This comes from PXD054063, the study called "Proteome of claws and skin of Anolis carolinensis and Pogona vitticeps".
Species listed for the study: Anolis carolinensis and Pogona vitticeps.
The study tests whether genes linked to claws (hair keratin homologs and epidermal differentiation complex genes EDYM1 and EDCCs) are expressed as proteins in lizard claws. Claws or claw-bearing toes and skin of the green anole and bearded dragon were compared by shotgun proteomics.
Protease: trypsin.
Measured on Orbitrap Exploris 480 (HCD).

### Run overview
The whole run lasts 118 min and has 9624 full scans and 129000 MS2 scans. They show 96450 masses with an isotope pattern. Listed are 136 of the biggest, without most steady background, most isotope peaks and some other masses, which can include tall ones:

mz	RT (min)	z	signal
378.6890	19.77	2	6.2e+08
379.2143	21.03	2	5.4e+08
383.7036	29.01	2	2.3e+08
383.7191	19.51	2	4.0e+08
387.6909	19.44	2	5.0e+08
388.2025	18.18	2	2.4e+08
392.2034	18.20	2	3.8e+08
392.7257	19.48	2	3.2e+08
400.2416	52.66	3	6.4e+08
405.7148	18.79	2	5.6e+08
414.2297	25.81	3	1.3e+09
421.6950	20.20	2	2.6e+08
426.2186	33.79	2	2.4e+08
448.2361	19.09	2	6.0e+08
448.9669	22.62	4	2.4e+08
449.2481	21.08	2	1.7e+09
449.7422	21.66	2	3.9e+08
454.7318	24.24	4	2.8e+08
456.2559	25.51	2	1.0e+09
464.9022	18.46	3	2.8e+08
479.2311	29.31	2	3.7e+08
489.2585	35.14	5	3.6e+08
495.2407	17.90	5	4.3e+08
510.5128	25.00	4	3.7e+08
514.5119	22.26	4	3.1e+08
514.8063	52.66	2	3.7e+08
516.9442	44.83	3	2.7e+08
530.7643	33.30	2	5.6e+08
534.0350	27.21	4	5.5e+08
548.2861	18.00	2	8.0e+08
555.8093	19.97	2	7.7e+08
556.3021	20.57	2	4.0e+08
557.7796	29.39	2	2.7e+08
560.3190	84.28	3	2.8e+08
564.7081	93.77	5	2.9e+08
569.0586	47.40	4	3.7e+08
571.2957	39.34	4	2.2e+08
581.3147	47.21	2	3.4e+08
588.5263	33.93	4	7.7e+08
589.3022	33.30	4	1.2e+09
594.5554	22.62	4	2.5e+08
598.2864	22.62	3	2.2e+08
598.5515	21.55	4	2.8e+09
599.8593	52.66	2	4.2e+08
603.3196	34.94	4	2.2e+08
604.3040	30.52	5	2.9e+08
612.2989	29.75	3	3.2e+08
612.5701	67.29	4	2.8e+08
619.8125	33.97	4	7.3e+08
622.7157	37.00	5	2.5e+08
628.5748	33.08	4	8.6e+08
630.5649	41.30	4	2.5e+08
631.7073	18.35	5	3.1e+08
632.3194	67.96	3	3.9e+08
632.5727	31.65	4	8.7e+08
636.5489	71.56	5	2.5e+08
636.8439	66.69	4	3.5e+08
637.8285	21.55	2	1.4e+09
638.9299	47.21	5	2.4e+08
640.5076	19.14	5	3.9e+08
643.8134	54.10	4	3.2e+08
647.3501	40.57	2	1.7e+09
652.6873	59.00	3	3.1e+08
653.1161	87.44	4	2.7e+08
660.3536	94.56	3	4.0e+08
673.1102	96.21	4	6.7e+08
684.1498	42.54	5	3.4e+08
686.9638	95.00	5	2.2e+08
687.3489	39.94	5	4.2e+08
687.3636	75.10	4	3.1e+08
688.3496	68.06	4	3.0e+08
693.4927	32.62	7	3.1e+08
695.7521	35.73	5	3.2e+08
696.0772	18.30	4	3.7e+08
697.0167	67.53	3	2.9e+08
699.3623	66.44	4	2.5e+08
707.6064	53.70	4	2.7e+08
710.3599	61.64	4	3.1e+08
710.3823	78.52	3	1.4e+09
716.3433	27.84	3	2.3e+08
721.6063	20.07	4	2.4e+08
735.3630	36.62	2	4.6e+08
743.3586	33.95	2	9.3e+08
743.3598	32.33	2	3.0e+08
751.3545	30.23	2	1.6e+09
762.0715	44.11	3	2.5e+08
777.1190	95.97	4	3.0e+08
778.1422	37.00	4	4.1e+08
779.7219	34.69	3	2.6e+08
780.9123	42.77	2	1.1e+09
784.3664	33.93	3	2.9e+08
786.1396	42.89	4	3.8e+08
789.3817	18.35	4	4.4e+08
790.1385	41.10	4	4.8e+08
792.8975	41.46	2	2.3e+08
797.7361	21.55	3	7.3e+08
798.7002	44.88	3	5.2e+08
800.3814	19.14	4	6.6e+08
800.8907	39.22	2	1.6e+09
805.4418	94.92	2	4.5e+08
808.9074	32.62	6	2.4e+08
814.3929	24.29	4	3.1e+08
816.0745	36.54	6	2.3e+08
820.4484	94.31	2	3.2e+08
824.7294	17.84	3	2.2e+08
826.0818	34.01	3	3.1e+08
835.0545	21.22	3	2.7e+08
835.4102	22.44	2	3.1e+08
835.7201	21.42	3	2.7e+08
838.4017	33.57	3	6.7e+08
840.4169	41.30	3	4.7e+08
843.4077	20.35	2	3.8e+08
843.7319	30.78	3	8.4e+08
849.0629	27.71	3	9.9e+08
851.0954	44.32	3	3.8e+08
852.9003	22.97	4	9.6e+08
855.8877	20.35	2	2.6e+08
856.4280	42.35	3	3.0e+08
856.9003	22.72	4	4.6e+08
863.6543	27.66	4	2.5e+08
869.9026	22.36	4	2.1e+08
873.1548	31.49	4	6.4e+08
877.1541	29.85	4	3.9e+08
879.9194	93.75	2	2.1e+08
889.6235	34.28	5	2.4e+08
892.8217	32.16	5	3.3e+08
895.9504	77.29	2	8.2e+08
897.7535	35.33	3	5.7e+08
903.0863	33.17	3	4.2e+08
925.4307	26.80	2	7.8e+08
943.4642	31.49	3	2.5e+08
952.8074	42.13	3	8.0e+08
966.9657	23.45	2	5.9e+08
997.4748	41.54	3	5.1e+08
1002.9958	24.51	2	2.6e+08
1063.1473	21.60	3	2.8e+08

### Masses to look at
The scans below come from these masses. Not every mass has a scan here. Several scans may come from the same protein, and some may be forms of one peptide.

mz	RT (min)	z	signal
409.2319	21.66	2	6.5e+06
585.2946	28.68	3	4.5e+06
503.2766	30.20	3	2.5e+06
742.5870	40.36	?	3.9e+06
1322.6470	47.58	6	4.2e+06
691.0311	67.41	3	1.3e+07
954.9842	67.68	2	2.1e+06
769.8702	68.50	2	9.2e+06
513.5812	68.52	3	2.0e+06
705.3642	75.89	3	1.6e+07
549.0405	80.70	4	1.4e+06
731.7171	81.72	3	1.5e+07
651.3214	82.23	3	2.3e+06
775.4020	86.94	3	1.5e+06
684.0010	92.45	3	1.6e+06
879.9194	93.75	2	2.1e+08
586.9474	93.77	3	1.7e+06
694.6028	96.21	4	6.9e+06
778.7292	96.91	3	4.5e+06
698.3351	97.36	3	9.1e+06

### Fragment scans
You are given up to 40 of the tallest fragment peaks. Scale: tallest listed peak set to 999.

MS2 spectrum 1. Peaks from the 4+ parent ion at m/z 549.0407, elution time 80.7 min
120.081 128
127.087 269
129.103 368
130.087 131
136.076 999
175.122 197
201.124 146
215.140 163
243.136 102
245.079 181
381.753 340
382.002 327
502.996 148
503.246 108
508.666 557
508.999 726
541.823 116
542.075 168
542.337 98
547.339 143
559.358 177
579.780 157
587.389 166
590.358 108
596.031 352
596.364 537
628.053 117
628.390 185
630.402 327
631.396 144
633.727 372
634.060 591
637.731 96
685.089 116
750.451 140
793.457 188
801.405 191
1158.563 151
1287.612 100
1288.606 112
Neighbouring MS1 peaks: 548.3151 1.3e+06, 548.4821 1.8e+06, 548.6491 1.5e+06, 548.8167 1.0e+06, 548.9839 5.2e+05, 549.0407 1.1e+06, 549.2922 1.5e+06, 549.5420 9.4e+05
Peak assignments: y(4) (559.358), y(5) +A (630.402), y(6) +Y (793.457), b(2) +LE (243.136), b(7) (801.405), b(10) +LED (1158.563), b(10)++ (579.780), b(11) +E (1287.612), y(1)-H2O (129.103), y(1)-NH3 (130.087), y(4)-NH3 (542.337), a(2) (215.140), imm Y (136.076), b(11) iso1 (1288.606)
Best candidate: LEKSIDDLEDELYAQK[Carbamyl]LK
Confidence: 0.40
Next best: something unlisted [0.60]
Source protein: Tropomyosin alpha-1 chain isoform X22 (TPM1, A0ABM5EYB5), if the peptide is right

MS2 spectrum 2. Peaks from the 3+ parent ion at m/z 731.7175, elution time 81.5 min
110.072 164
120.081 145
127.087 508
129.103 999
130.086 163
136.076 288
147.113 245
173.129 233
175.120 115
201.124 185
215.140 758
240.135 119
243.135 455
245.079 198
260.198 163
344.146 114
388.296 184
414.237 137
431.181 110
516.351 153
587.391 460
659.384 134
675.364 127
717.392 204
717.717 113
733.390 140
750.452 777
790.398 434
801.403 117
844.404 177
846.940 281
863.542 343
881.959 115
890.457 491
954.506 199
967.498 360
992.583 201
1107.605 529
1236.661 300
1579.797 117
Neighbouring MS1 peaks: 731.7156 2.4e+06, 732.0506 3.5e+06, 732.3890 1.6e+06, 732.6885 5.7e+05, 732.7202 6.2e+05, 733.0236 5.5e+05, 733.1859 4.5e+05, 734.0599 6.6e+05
Peak assignments: y(1) +K (147.113), y(2) +L (260.198), y(3) +K (388.296), y(4) +Q (516.351), y(5) +A (587.391), y(6) +Y (750.452), y(7) +L (863.542), y(8) +E (992.583), y(9) +D (1107.605), y(10) +E (1236.661), y(11)++ +L (675.364), y(13) +DD (1579.797), y(13)++ (790.398), y(14)++ +I (846.940), y(15)++ +S (890.457), b(2) +LE (243.135), b(3) +K[Carbamyl] (414.237), b(7) (844.404), y(1)-H2O (129.103), y(1)-NH3 (130.086), y(16)-NH3++ (967.498), a(2) (215.140), int. SI-CO (173.129), int. SI (201.124), int. ED (245.079), int. IDD (344.146), int. SIDD (431.181), imm Y (136.076)
Best candidate: LEK[Carbamyl]SIDDLEDELYAQKLK
Confidence: 0.85
Next best: something unlisted [0.15]
Source protein: Tropomyosin alpha-1 chain isoform X22 (TPM1, A0ABM5EYB5)

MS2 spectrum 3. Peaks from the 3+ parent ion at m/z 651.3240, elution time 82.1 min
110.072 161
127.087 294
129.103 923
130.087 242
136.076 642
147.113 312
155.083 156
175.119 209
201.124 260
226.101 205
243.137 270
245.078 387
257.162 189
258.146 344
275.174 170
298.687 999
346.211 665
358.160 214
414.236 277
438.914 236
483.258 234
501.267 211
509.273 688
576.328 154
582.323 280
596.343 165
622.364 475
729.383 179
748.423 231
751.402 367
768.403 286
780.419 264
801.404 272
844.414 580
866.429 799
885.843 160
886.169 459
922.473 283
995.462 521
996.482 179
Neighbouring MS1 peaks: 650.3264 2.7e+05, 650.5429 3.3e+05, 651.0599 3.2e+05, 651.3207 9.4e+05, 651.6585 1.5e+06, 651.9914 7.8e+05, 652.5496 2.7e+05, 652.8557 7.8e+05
Against scan 2, the neutral mass is about 241.18 Da lighter. Recurring here: that scan's b(2), b(3), b(7) and y(1). Moved by the same mass: that scan's y(4) to 275.174 (y(2) here), y(5) to 346.211 (y(3) here), y(6) to 509.273 (y(4) here), y(7) to 622.364 (y(5) here), y(8) to 751.402 (y(6) here).
Peak assignments: y(1) +K (147.113), y(2) +Q (275.174), y(3) +A (346.211), y(4) +Y (509.273), y(5) +L (622.364), y(6) +E (751.402), y(7) +D (866.429), y(8) +E (995.462), b(2) +LE (243.137), b(3) +K[Carbamyl] (414.236), b(4) +S (501.267), b(6) +ID (729.383), b(7) +D (844.414), y(1)-H2O (129.103), y(1)-NH3 (130.087), y(2)-H2O (257.162), y(2)-NH3 (258.146), b(4)-H2O (483.258), b(5)-H2O (596.343), int. SI (201.124), int. ED (245.078), int. DLE (358.160), imm Y (136.076)
Best candidate: LEK[Carbamyl]SIDDLEDELYAQK
Confidence: 0.75
Next best: [Carbamyl]-LEKSIDDLEDELYAQK [0.10]
The peaks do not settle the modification site.
Source protein: Tropomyosin alpha-1 chain isoform X22 (TPM1, A0ABM5EYB5)

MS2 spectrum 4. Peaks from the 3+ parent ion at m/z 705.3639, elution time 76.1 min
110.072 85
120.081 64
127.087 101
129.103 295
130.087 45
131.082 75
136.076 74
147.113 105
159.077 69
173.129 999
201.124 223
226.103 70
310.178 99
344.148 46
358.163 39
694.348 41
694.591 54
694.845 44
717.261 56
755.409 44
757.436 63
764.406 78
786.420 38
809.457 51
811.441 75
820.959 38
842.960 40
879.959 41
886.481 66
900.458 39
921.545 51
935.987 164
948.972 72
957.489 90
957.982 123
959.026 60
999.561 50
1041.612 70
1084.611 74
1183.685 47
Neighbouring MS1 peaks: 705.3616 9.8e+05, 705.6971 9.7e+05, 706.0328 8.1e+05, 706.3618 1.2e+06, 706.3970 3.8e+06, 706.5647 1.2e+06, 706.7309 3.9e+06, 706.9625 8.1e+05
Peak assignments: y(1) +K (147.113), y(2) +Y (310.178), y(7) (921.545), y(8) +Y (1084.611), y(15)++ (957.489), b(2) +SI (201.124), y(1)-H2O (129.103), y(1)-NH3 (130.087), y(15)-NH3++ (948.972), a(2) (173.129), int. IDD (344.148), int. DLE (358.163), imm Y (136.076)
Best candidate: SIDDLEDELYAQK[Carbamyl]LKYK
Confidence: 0.20
Next best: SIDDLEDELYAQKLK[Carbamyl]YK [0.15]; something unlisted [0.65]
The peaks do not settle the modification site.
Source protein: Tropomyosin alpha-1 chain isoform X22 (TPM1, A0ABM5EYB5), if the peptide is right

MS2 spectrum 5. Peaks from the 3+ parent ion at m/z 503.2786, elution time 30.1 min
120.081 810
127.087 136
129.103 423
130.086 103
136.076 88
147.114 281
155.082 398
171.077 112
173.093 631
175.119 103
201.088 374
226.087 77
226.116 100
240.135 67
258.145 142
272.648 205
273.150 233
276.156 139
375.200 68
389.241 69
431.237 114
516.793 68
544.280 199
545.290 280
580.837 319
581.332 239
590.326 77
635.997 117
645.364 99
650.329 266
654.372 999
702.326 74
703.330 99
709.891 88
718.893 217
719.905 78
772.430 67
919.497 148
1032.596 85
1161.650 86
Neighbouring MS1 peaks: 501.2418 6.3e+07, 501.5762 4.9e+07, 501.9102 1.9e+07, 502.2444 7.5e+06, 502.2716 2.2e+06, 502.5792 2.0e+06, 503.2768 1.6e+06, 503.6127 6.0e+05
Peak assignments: y(1) +K (147.114), y(2) +E (276.156), y(3) +L (389.241), y(10)++ (580.837), y(11)++ +F (654.372), y(12)++ +E (718.893), b(2) +AE (201.088), y(1)-H2O (129.103), y(1)-NH3 (130.086), y(2)-H2O (258.145), y(11)-H2O++ (645.364), y(12)-H2O++ (709.891), a(2) (173.093), imm F (120.081)
Best candidate: AEFAERSVTKLEK
Confidence: 0.99
Next best: nothing close
Source protein: Tropomyosin alpha-1 chain isoform X22 (TPM1, A0ABM5EYB5)

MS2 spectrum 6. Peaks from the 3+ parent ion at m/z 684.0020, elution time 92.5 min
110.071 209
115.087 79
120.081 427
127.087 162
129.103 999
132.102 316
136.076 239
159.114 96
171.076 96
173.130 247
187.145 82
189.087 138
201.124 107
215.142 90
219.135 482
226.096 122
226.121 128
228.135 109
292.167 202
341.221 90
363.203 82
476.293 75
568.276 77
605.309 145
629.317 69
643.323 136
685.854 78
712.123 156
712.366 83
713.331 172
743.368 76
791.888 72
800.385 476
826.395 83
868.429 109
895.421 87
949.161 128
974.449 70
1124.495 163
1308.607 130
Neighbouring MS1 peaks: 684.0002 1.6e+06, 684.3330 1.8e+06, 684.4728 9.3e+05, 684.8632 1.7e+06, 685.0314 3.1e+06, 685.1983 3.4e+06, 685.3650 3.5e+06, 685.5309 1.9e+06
Peak assignments: y(1) +I (132.102), y(2) +S (219.135), b(2) +YK (292.167), b(3) +A (363.203), b(4) +I (476.293), b(11)++ (629.317), b(12)++ +L (685.854), b(14)++ +ND (800.385), y(2)-H2O (201.124), b(14)-NH3++ (791.888), imm H (110.071), imm Y (136.076)
Best candidate: YKAISEELDHALNDMTSI
Confidence: 0.90
Next best: nothing close
Source protein: Tropomyosin alpha-1 chain isoform X22 (TPM1, A0ABM5EYB5)

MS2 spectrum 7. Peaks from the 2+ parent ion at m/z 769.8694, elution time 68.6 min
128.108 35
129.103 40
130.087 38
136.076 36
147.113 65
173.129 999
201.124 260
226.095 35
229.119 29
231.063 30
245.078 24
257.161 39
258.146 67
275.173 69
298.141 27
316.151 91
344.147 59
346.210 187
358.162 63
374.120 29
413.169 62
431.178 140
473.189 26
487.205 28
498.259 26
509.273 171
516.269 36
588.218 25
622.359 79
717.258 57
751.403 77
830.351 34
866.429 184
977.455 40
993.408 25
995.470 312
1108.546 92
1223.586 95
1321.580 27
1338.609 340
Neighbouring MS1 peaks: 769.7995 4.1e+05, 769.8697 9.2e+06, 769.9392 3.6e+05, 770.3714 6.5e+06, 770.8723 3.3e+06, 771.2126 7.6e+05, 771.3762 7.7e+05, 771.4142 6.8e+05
Peak assignments: y(1) +K (147.113), y(2) +Q (275.173), y(3) +A (346.210), y(4) +Y (509.273), y(5) +L (622.359), y(6) +E (751.403), y(7) +D (866.429), y(8) +E (995.470), y(9) +L (1108.546), y(10) +D (1223.586), y(11) +D (1338.609), b(2) +SI (201.124), b(3) +D (316.151), b(4) +D (431.178), y(1)-H2O (129.103), y(1)-NH3 (130.087), y(2)-H2O (257.161), y(2)-NH3 (258.146), y(8)-H2O (977.455), y(11)-NH3 (1321.580), b(3)-H2O (298.141), b(4)-H2O (413.169), a(2) (173.129), int. ID (229.119), int. DD (231.063), int. ED (245.078), int. IDD (344.147), int. DLE (358.162), int. EDE (374.120), int. DDLE (473.189), int. LEDE (487.205), imm Y (136.076)
Best candidate: SIDDLEDELYAQK
Confidence: 0.99
Next best: nothing close
Source protein: Tropomyosin alpha-1 chain isoform X22 (TPM1, A0ABM5EYB5)

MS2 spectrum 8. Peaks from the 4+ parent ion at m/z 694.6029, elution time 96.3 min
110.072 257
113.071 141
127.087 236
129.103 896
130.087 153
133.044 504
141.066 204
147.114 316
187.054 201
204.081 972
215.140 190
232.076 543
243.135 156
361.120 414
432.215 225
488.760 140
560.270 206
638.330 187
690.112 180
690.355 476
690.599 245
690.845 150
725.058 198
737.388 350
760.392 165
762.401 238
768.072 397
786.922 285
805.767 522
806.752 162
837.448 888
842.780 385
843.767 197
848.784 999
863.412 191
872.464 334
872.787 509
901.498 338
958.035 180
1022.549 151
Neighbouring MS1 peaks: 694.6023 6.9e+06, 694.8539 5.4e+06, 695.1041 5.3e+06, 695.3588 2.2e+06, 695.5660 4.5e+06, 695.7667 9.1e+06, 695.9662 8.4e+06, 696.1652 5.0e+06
Peak assignments: y(1) +K (147.114), y(13)++ (737.388), y(14)++ +V (786.922), y(15)++ +T (837.448), y(16)++ +K (901.498), y(17)++ +L (958.035), y(19)+++ +EE (725.058), y(20)+++ +E (768.072), y(21)+++ +L (805.767), y(22)+++ +E (848.784), y(23)+++ +A (872.464), b(2) +C[Carbamidomethyl]A (232.076), b(3) +E (361.120), y(1)-H2O (129.103), y(1)-NH3 (130.087), a(1) (133.044), a(2) (204.081), precursor-NH3++++ (690.355), int. EL-CO (215.140), int. EL (243.135)
Best candidate: C[Carbamidomethyl]AELEEELKTVTNNLRSLEAQAEK
Confidence: 0.99
Next best: nothing close
Source protein: Tropomyosin alpha-1 chain isoform X22 (TPM1, A0ABM5EYB5)

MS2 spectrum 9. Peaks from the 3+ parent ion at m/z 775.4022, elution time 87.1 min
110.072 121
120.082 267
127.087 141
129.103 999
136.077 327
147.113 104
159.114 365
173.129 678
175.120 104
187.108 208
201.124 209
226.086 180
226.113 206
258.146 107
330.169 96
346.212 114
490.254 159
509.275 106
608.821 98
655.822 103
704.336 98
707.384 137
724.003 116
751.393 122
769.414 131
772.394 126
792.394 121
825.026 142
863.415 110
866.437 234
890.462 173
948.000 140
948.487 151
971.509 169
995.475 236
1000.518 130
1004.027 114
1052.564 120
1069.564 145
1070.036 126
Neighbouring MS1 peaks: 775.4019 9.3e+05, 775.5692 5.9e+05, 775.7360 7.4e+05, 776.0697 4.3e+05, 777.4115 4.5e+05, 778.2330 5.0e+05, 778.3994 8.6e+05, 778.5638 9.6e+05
Compared with scan 7, this peptide measures about 785.46 Da heavier. Shared peaks include that scan's y(1), y(3), y(4), y(6), y(7) and y(8).
Peak assignments: y(1) +K (147.113), y(3) +AQ (346.212), y(4) +Y (509.275), y(6) +EL (751.393), y(7) +D (866.437), y(8) +E (995.475), y(18)++ (1069.564), b(2) +SV (187.108), b(11)++ (608.821), y(1)-H2O (129.103), y(2)-NH3 (258.146), a(2) (159.114), precursor-H2O+++ (769.414), imm Y (136.077)
Best candidate: SVTKLEKSIDDLEDELYAQK
Confidence: 0.90
Next best: nothing close
Source protein: Tropomyosin alpha-1 chain isoform X22 (TPM1, A0ABM5EYB5)

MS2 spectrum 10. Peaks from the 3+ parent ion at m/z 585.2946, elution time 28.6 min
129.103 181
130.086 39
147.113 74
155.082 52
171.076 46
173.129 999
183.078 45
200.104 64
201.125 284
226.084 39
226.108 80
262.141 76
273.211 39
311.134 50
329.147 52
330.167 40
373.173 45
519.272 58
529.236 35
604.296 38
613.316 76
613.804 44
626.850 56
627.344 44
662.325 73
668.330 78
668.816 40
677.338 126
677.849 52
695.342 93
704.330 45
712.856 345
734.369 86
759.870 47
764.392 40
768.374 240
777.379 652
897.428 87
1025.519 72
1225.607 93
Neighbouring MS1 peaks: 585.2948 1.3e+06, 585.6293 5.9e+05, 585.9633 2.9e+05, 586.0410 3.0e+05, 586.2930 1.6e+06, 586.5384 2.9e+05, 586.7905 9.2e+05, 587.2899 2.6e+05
Peak assignments: y(1) +K (147.113), y(2) +D (262.141), y(6) (734.369), y(7) +Y (897.428), y(8) +K (1025.519), y(10) +AE (1225.607), y(11)++ +Q (677.338), y(12)++ +A (712.856), y(13)++ +E (777.379), b(2) +SL (201.125), b(3) +E (330.167), y(1)-H2O (129.103), y(1)-NH3 (130.086), y(3)-H2O (373.173), y(11)-H2O++ (668.330), y(13)-H2O++ (768.374), a(2) (173.129), int. AQ (200.104), int. EAQ-H2O (311.134), int. EAQ (329.147)
Best candidate: SLEAQAEKYSQKEDK
Confidence: 0.99
Next best: nothing close
Source protein: Tropomyosin alpha-1 chain isoform X22 (TPM1, A0ABM5EYB5)

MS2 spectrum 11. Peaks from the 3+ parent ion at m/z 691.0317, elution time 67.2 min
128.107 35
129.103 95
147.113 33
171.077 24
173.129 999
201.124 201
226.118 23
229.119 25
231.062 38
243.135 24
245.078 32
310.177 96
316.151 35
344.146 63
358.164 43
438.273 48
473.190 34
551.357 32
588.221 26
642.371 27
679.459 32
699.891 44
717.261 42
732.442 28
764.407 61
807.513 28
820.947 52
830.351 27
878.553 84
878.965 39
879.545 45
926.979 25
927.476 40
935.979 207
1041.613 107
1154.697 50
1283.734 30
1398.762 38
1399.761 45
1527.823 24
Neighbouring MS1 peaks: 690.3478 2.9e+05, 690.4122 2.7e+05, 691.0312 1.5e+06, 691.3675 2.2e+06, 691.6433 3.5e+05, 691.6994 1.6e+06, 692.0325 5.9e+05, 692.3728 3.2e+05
Against scan 7, the neutral mass is about 532.35 Da heavier. Recurring here: that scan's b(2), b(3) and y(1). Shifted by that mass: that scan's y(2) to 807.513 (y(6) here), y(3) to 878.553 (y(7) here), y(4) to 1041.613 (y(8) here), y(5) to 1154.697 (y(9) here), y(6) to 1283.734 (y(10) here).
Peak assignments: y(1) +K (147.113), y(2) +Y (310.177), y(3) +K (438.273), y(4) +L (551.357), y(5) +K (679.459), y(6) +Q (807.513), y(7) +A (878.553), y(8) +Y (1041.613), y(9) +L (1154.697), y(10) +E (1283.734), y(10)++ (642.371), y(11) +D (1398.762), y(11)++ (699.891), y(12) +E (1527.823), y(12)++ (764.407), y(13)++ +L (820.947), y(15)++ +DD (935.979), b(2) +SI (201.124), b(3) +D (316.151), y(1)-H2O (129.103), y(15)-H2O++ (926.979), y(15)-NH3++ (927.476), a(2) (173.129), int. ID (229.119), int. DD (231.062), int. LE (243.135), int. ED (245.078), int. IDD (344.146), int. DLE (358.164), int. DDLE (473.190), y(11) iso1 (1399.761)
Best candidate: SIDDLEDELYAQKLKYK
Confidence: 0.99
Next best: nothing close
Source protein: Tropomyosin alpha-1 chain isoform X22 (TPM1, A0ABM5EYB5)

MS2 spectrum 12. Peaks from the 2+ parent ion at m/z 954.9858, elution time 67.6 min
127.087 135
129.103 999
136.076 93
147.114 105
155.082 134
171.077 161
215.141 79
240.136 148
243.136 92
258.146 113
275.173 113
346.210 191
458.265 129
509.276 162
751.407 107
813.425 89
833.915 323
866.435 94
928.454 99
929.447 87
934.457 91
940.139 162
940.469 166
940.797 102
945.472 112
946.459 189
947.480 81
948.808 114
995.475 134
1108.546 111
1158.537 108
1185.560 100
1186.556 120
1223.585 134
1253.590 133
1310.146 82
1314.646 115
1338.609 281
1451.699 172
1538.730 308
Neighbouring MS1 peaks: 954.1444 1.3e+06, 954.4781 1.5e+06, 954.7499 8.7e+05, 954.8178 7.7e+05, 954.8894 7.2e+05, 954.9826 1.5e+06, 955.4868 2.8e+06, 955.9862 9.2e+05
Compared with scan 7, the neutral mass is about 370.23 Da heavier. The peaks in common include that scan's y(2), y(3), y(4), y(6), y(7), y(8), y(10) and y(11).
Peak assignments: y(1) +K (147.114), y(2) +Q (275.173), y(3) +A (346.210), y(4) +Y (509.276), y(6) +EL (751.407), y(7) +D (866.435), y(8) +E (995.475), y(10) +DL (1223.585), y(11) +D (1338.609), y(12) +I (1451.699), y(13) +S (1538.730), y(14)++ +K (833.915), b(2) +LE (243.136), b(4) +KS (458.265), y(1)-H2O (129.103), y(2)-NH3 (258.146), a(2) (215.141), precursor-NH3++ (946.459), imm Y (136.076)
Best candidate: LEKSIDDLEDELYAQK
Confidence: 0.99
Next best: nothing close
Source protein: Tropomyosin alpha-1 chain isoform X22 (TPM1, A0ABM5EYB5)

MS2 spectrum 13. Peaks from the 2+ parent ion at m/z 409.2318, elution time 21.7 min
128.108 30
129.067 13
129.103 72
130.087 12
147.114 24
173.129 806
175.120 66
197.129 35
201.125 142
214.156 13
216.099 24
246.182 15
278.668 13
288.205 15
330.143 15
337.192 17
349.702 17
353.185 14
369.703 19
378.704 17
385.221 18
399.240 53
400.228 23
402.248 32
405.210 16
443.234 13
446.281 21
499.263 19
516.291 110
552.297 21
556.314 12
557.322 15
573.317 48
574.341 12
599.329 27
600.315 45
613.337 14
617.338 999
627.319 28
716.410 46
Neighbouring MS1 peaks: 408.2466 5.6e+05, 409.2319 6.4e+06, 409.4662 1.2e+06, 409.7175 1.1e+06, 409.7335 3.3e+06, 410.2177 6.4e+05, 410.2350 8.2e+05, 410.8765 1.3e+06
Peak assignments: y(1) +R (175.120), y(2) +L (288.205), y(3) +N (402.248), y(4) +N (516.291), y(5) +T (617.338), y(6) +V (716.410), b(2) +TV (201.125), y(3)-NH3 (385.221), y(4)-NH3 (499.263), y(5)-H2O (599.329), y(5)-NH3 (600.315), y(6)-H2O++ (349.702), a(2) (173.129), precursor-H2O++ (400.228), int. TN (216.099), int. TNN (330.143)
Best candidate: TVTNNLR
Confidence: 0.98
Next best: nothing close
Source protein: Tropomyosin alpha-1 chain isoform X22 (TPM1, A0ABM5EYB5)

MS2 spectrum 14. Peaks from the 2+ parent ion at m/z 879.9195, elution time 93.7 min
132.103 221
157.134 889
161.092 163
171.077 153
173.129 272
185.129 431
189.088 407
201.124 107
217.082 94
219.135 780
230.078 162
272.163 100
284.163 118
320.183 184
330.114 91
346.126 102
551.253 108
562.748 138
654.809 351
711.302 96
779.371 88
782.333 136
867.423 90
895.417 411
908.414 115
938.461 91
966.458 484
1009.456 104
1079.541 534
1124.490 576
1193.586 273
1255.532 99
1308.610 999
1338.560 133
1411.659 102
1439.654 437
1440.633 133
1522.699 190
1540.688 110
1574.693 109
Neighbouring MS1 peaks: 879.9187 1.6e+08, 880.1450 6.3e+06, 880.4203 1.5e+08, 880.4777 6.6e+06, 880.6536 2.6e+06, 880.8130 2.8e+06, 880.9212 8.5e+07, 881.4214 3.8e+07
Compared with scan 6, this peptide measures about 291.16 Da lighter. The peaks in common include scan 6's y(1) and y(2). Moved by the same mass, divided by the ion's charge: that scan's b(4) to 185.129 (b(2) here), b(14)++ to 654.809 (b(12)++ here).
Peak assignments: y(1) +I (132.103), y(2) +S (219.135), y(3) +T (320.183), y(14) (1574.693), b(2) +AI (185.129), b(3) +S (272.163), b(8) (895.417), b(9) +A (966.458), b(10) +L (1079.541), b(11) +N (1193.586), b(12) +D (1308.610), b(12)++ (654.809), b(13) +M (1439.654), b(14) +T (1540.688), y(2)-H2O (201.124), b(14)-H2O (1522.699), a(2) (157.134), a(8) (867.423), a(9) (938.461), a(13) (1411.659), int. TS-CO (161.092), int. TS-H2O (171.077), int. TS (189.088), int. SE (217.082), int. ND (230.078), int. SEE (346.126)
Best candidate: AISEELDHALNDMTSI
Confidence: 0.99
Next best: nothing close
Source protein: Tropomyosin alpha-1 chain isoform X22 (TPM1, A0ABM5EYB5)

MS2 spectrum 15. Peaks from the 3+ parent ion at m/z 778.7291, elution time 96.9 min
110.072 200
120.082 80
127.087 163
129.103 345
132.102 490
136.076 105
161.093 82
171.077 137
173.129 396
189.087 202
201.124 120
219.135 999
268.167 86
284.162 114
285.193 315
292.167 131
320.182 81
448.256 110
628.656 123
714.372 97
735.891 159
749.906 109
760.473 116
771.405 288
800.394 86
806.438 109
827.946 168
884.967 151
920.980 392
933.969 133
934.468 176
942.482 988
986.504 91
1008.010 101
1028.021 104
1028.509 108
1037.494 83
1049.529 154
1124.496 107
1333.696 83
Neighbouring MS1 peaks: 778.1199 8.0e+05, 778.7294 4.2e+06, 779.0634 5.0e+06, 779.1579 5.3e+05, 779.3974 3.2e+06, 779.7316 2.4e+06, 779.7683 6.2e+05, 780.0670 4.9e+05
Relative to scan 6, the neutral mass is about 284.18 Da heavier. Recurring here: scan 6's y(1) and y(2). Shifted by that mass, divided by the ion's charge: that scan's b(4) to 760.473 (b(6) here), b(11)++ to 771.405 (b(13)++ here), b(12)++ to 827.946 (b(14)++ here), b(14)++ to 942.482 (b(16)++ here).
Peak assignments: y(1) +I (132.102), y(2) +S (219.135), y(3) +T (320.182), b(2) +LK[Carbamyl] (285.193), b(3) +Y (448.256), b(6) +KAI (760.473), b(11) (1333.696), b(12)++ +H (735.891), b(13)++ +A (771.405), b(14)++ +L (827.946), b(15)++ +N (884.967), b(16)++ +D (942.482), b(17)++ +M (1008.010), y(2)-H2O (201.124), b(2)-NH3 (268.167), b(16)-NH3++ (933.969), b(18)-H2O++ (1049.529), int. TS-CO (161.093), int. TS-H2O (171.077), int. TS (189.087), int. YK (292.167), imm H (110.072), imm Y (136.076), b(16)-NH3++ iso1 (934.468)
Best candidate: LK[Carbamyl]YKAISEELDHALNDMTSI
Confidence: 0.70
Next best: [Carbamyl]-LKYKAISEELDHALNDMTSI [0.20]; something unlisted [0.10]
The peaks do not settle the modification site.
Source protein: Tropomyosin alpha-1 chain isoform X22 (TPM1, A0ABM5EYB5)

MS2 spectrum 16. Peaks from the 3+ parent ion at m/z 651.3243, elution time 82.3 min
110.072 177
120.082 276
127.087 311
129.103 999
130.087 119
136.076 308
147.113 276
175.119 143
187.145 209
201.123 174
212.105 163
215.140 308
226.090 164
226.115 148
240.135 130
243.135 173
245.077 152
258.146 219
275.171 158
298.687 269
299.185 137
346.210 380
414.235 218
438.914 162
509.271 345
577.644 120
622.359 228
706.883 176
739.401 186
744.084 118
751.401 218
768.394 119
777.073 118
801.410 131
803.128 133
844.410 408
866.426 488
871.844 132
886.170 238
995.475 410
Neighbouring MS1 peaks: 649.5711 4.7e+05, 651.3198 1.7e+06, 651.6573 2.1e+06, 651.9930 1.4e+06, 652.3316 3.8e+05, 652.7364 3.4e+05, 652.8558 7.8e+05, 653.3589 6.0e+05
Relative to scan 12, this peptide measures about 42.99 Da heavier. Shared peaks include scan 12's b(2), y(1), y(2), y(3), y(4), y(6), y(7) and y(8).
Peak assignments: y(1) +K (147.113), y(2) +Q (275.171), y(3) +A (346.210), y(4) +Y (509.271), y(5) +L (622.359), y(6) +E (751.401), y(7) +D (866.426), y(8) +E (995.475), b(2) +LE (243.135), b(3) +K[Carbamyl] (414.235), b(7) (844.410), y(1)-H2O (129.103), y(1)-NH3 (130.087), y(2)-NH3 (258.146), a(2) (215.140), int. SI (201.123), int. ED (245.077), imm Y (136.076)
Best candidate: LEK[Carbamyl]SIDDLEDELYAQK
Confidence: 0.85
Next best: something unlisted [0.15]
Source protein: Tropomyosin alpha-1 chain isoform X22 (TPM1, A0ABM5EYB5)

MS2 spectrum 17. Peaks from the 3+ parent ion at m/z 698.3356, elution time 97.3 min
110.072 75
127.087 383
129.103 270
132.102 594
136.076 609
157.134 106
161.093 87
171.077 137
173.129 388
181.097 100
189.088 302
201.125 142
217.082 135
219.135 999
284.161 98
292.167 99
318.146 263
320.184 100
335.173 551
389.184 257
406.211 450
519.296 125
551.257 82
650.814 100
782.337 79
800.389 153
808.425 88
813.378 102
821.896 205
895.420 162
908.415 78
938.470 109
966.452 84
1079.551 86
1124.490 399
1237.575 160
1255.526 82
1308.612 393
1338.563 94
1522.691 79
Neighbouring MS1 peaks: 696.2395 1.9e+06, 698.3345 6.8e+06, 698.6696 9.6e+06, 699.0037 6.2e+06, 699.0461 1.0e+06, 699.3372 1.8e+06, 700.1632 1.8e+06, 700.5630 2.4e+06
Peak assignments: y(1) +I (132.102), y(2) +S (219.135), y(3) +T (320.184), b(2) +YK[Carbamyl] (335.173), b(3) +A (406.211), b(4) +I (519.296), b(11)++ (650.814), b(14)++ +LND (821.896), y(2)-H2O (201.125), b(2)-NH3 (318.146), b(3)-NH3 (389.184), b(14)-NH3++ (813.378), int. TS-CO (161.093), int. TS-H2O (171.077), int. TS (189.088), int. SE (217.082), imm H (110.072), imm Y (136.076)
Best candidate: YK[Carbamyl]AISEELDHALNDMTSI
Confidence: 0.40
Next best: something unlisted [0.60]
Source protein: Tropomyosin alpha-1 chain isoform X22 (TPM1, A0ABM5EYB5), if the peptide is right

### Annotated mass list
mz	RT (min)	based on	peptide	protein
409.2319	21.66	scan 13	TVTNNLR	TPM1
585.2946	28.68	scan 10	SLEAQAEKYSQKEDK	TPM1
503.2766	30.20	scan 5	AEFAERSVTKLEK	TPM1
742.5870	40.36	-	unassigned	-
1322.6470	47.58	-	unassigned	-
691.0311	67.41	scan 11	SIDDLEDELYAQKLKYK	TPM1
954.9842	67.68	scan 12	LEKSIDDLEDELYAQK	TPM1
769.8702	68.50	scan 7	SIDDLEDELYAQK	TPM1
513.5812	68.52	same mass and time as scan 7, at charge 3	SIDDLEDELYAQK	TPM1
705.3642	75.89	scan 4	SIDDLEDELYAQK[Carbamyl]LKYK (only a guess)	TPM1, if the peptide is right
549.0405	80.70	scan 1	LEKSIDDLEDELYAQK[Carbamyl]LK (only a guess)	TPM1, if the peptide is right
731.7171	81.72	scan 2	LEK[Carbamyl]SIDDLEDELYAQKLK	TPM1
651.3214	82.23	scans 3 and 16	LEK[Carbamyl]SIDDLEDELYAQK	TPM1
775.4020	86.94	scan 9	SVTKLEKSIDDLEDELYAQK	TPM1
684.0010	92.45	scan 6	YKAISEELDHALNDMTSI	TPM1
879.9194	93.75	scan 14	AISEELDHALNDMTSI	TPM1
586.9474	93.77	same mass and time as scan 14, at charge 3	AISEELDHALNDMTSI	TPM1
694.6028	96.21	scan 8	C[Carbamidomethyl]AELEEELKTVTNNLRSLEAQAEK	TPM1
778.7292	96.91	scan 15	LK[Carbamyl]YKAISEELDHALNDMTSI (site uncertain)	TPM1
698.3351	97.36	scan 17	YK[Carbamyl]AISEELDHALNDMTSI (only a guess)	TPM1, if the peptide is right

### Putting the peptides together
- Scans 2, 3, 5, 6, 7, 8, 9, 10, 11, 12, 13, 14, 15 and 16: 12 peptides of Tropomyosin alpha-1 chain isoform X22 (TPM1, A0ABM5EYB5). These scans cover residues 190-220 and 239-284 of its 334 residues. Scans 1, 4 and 17 may belong here too.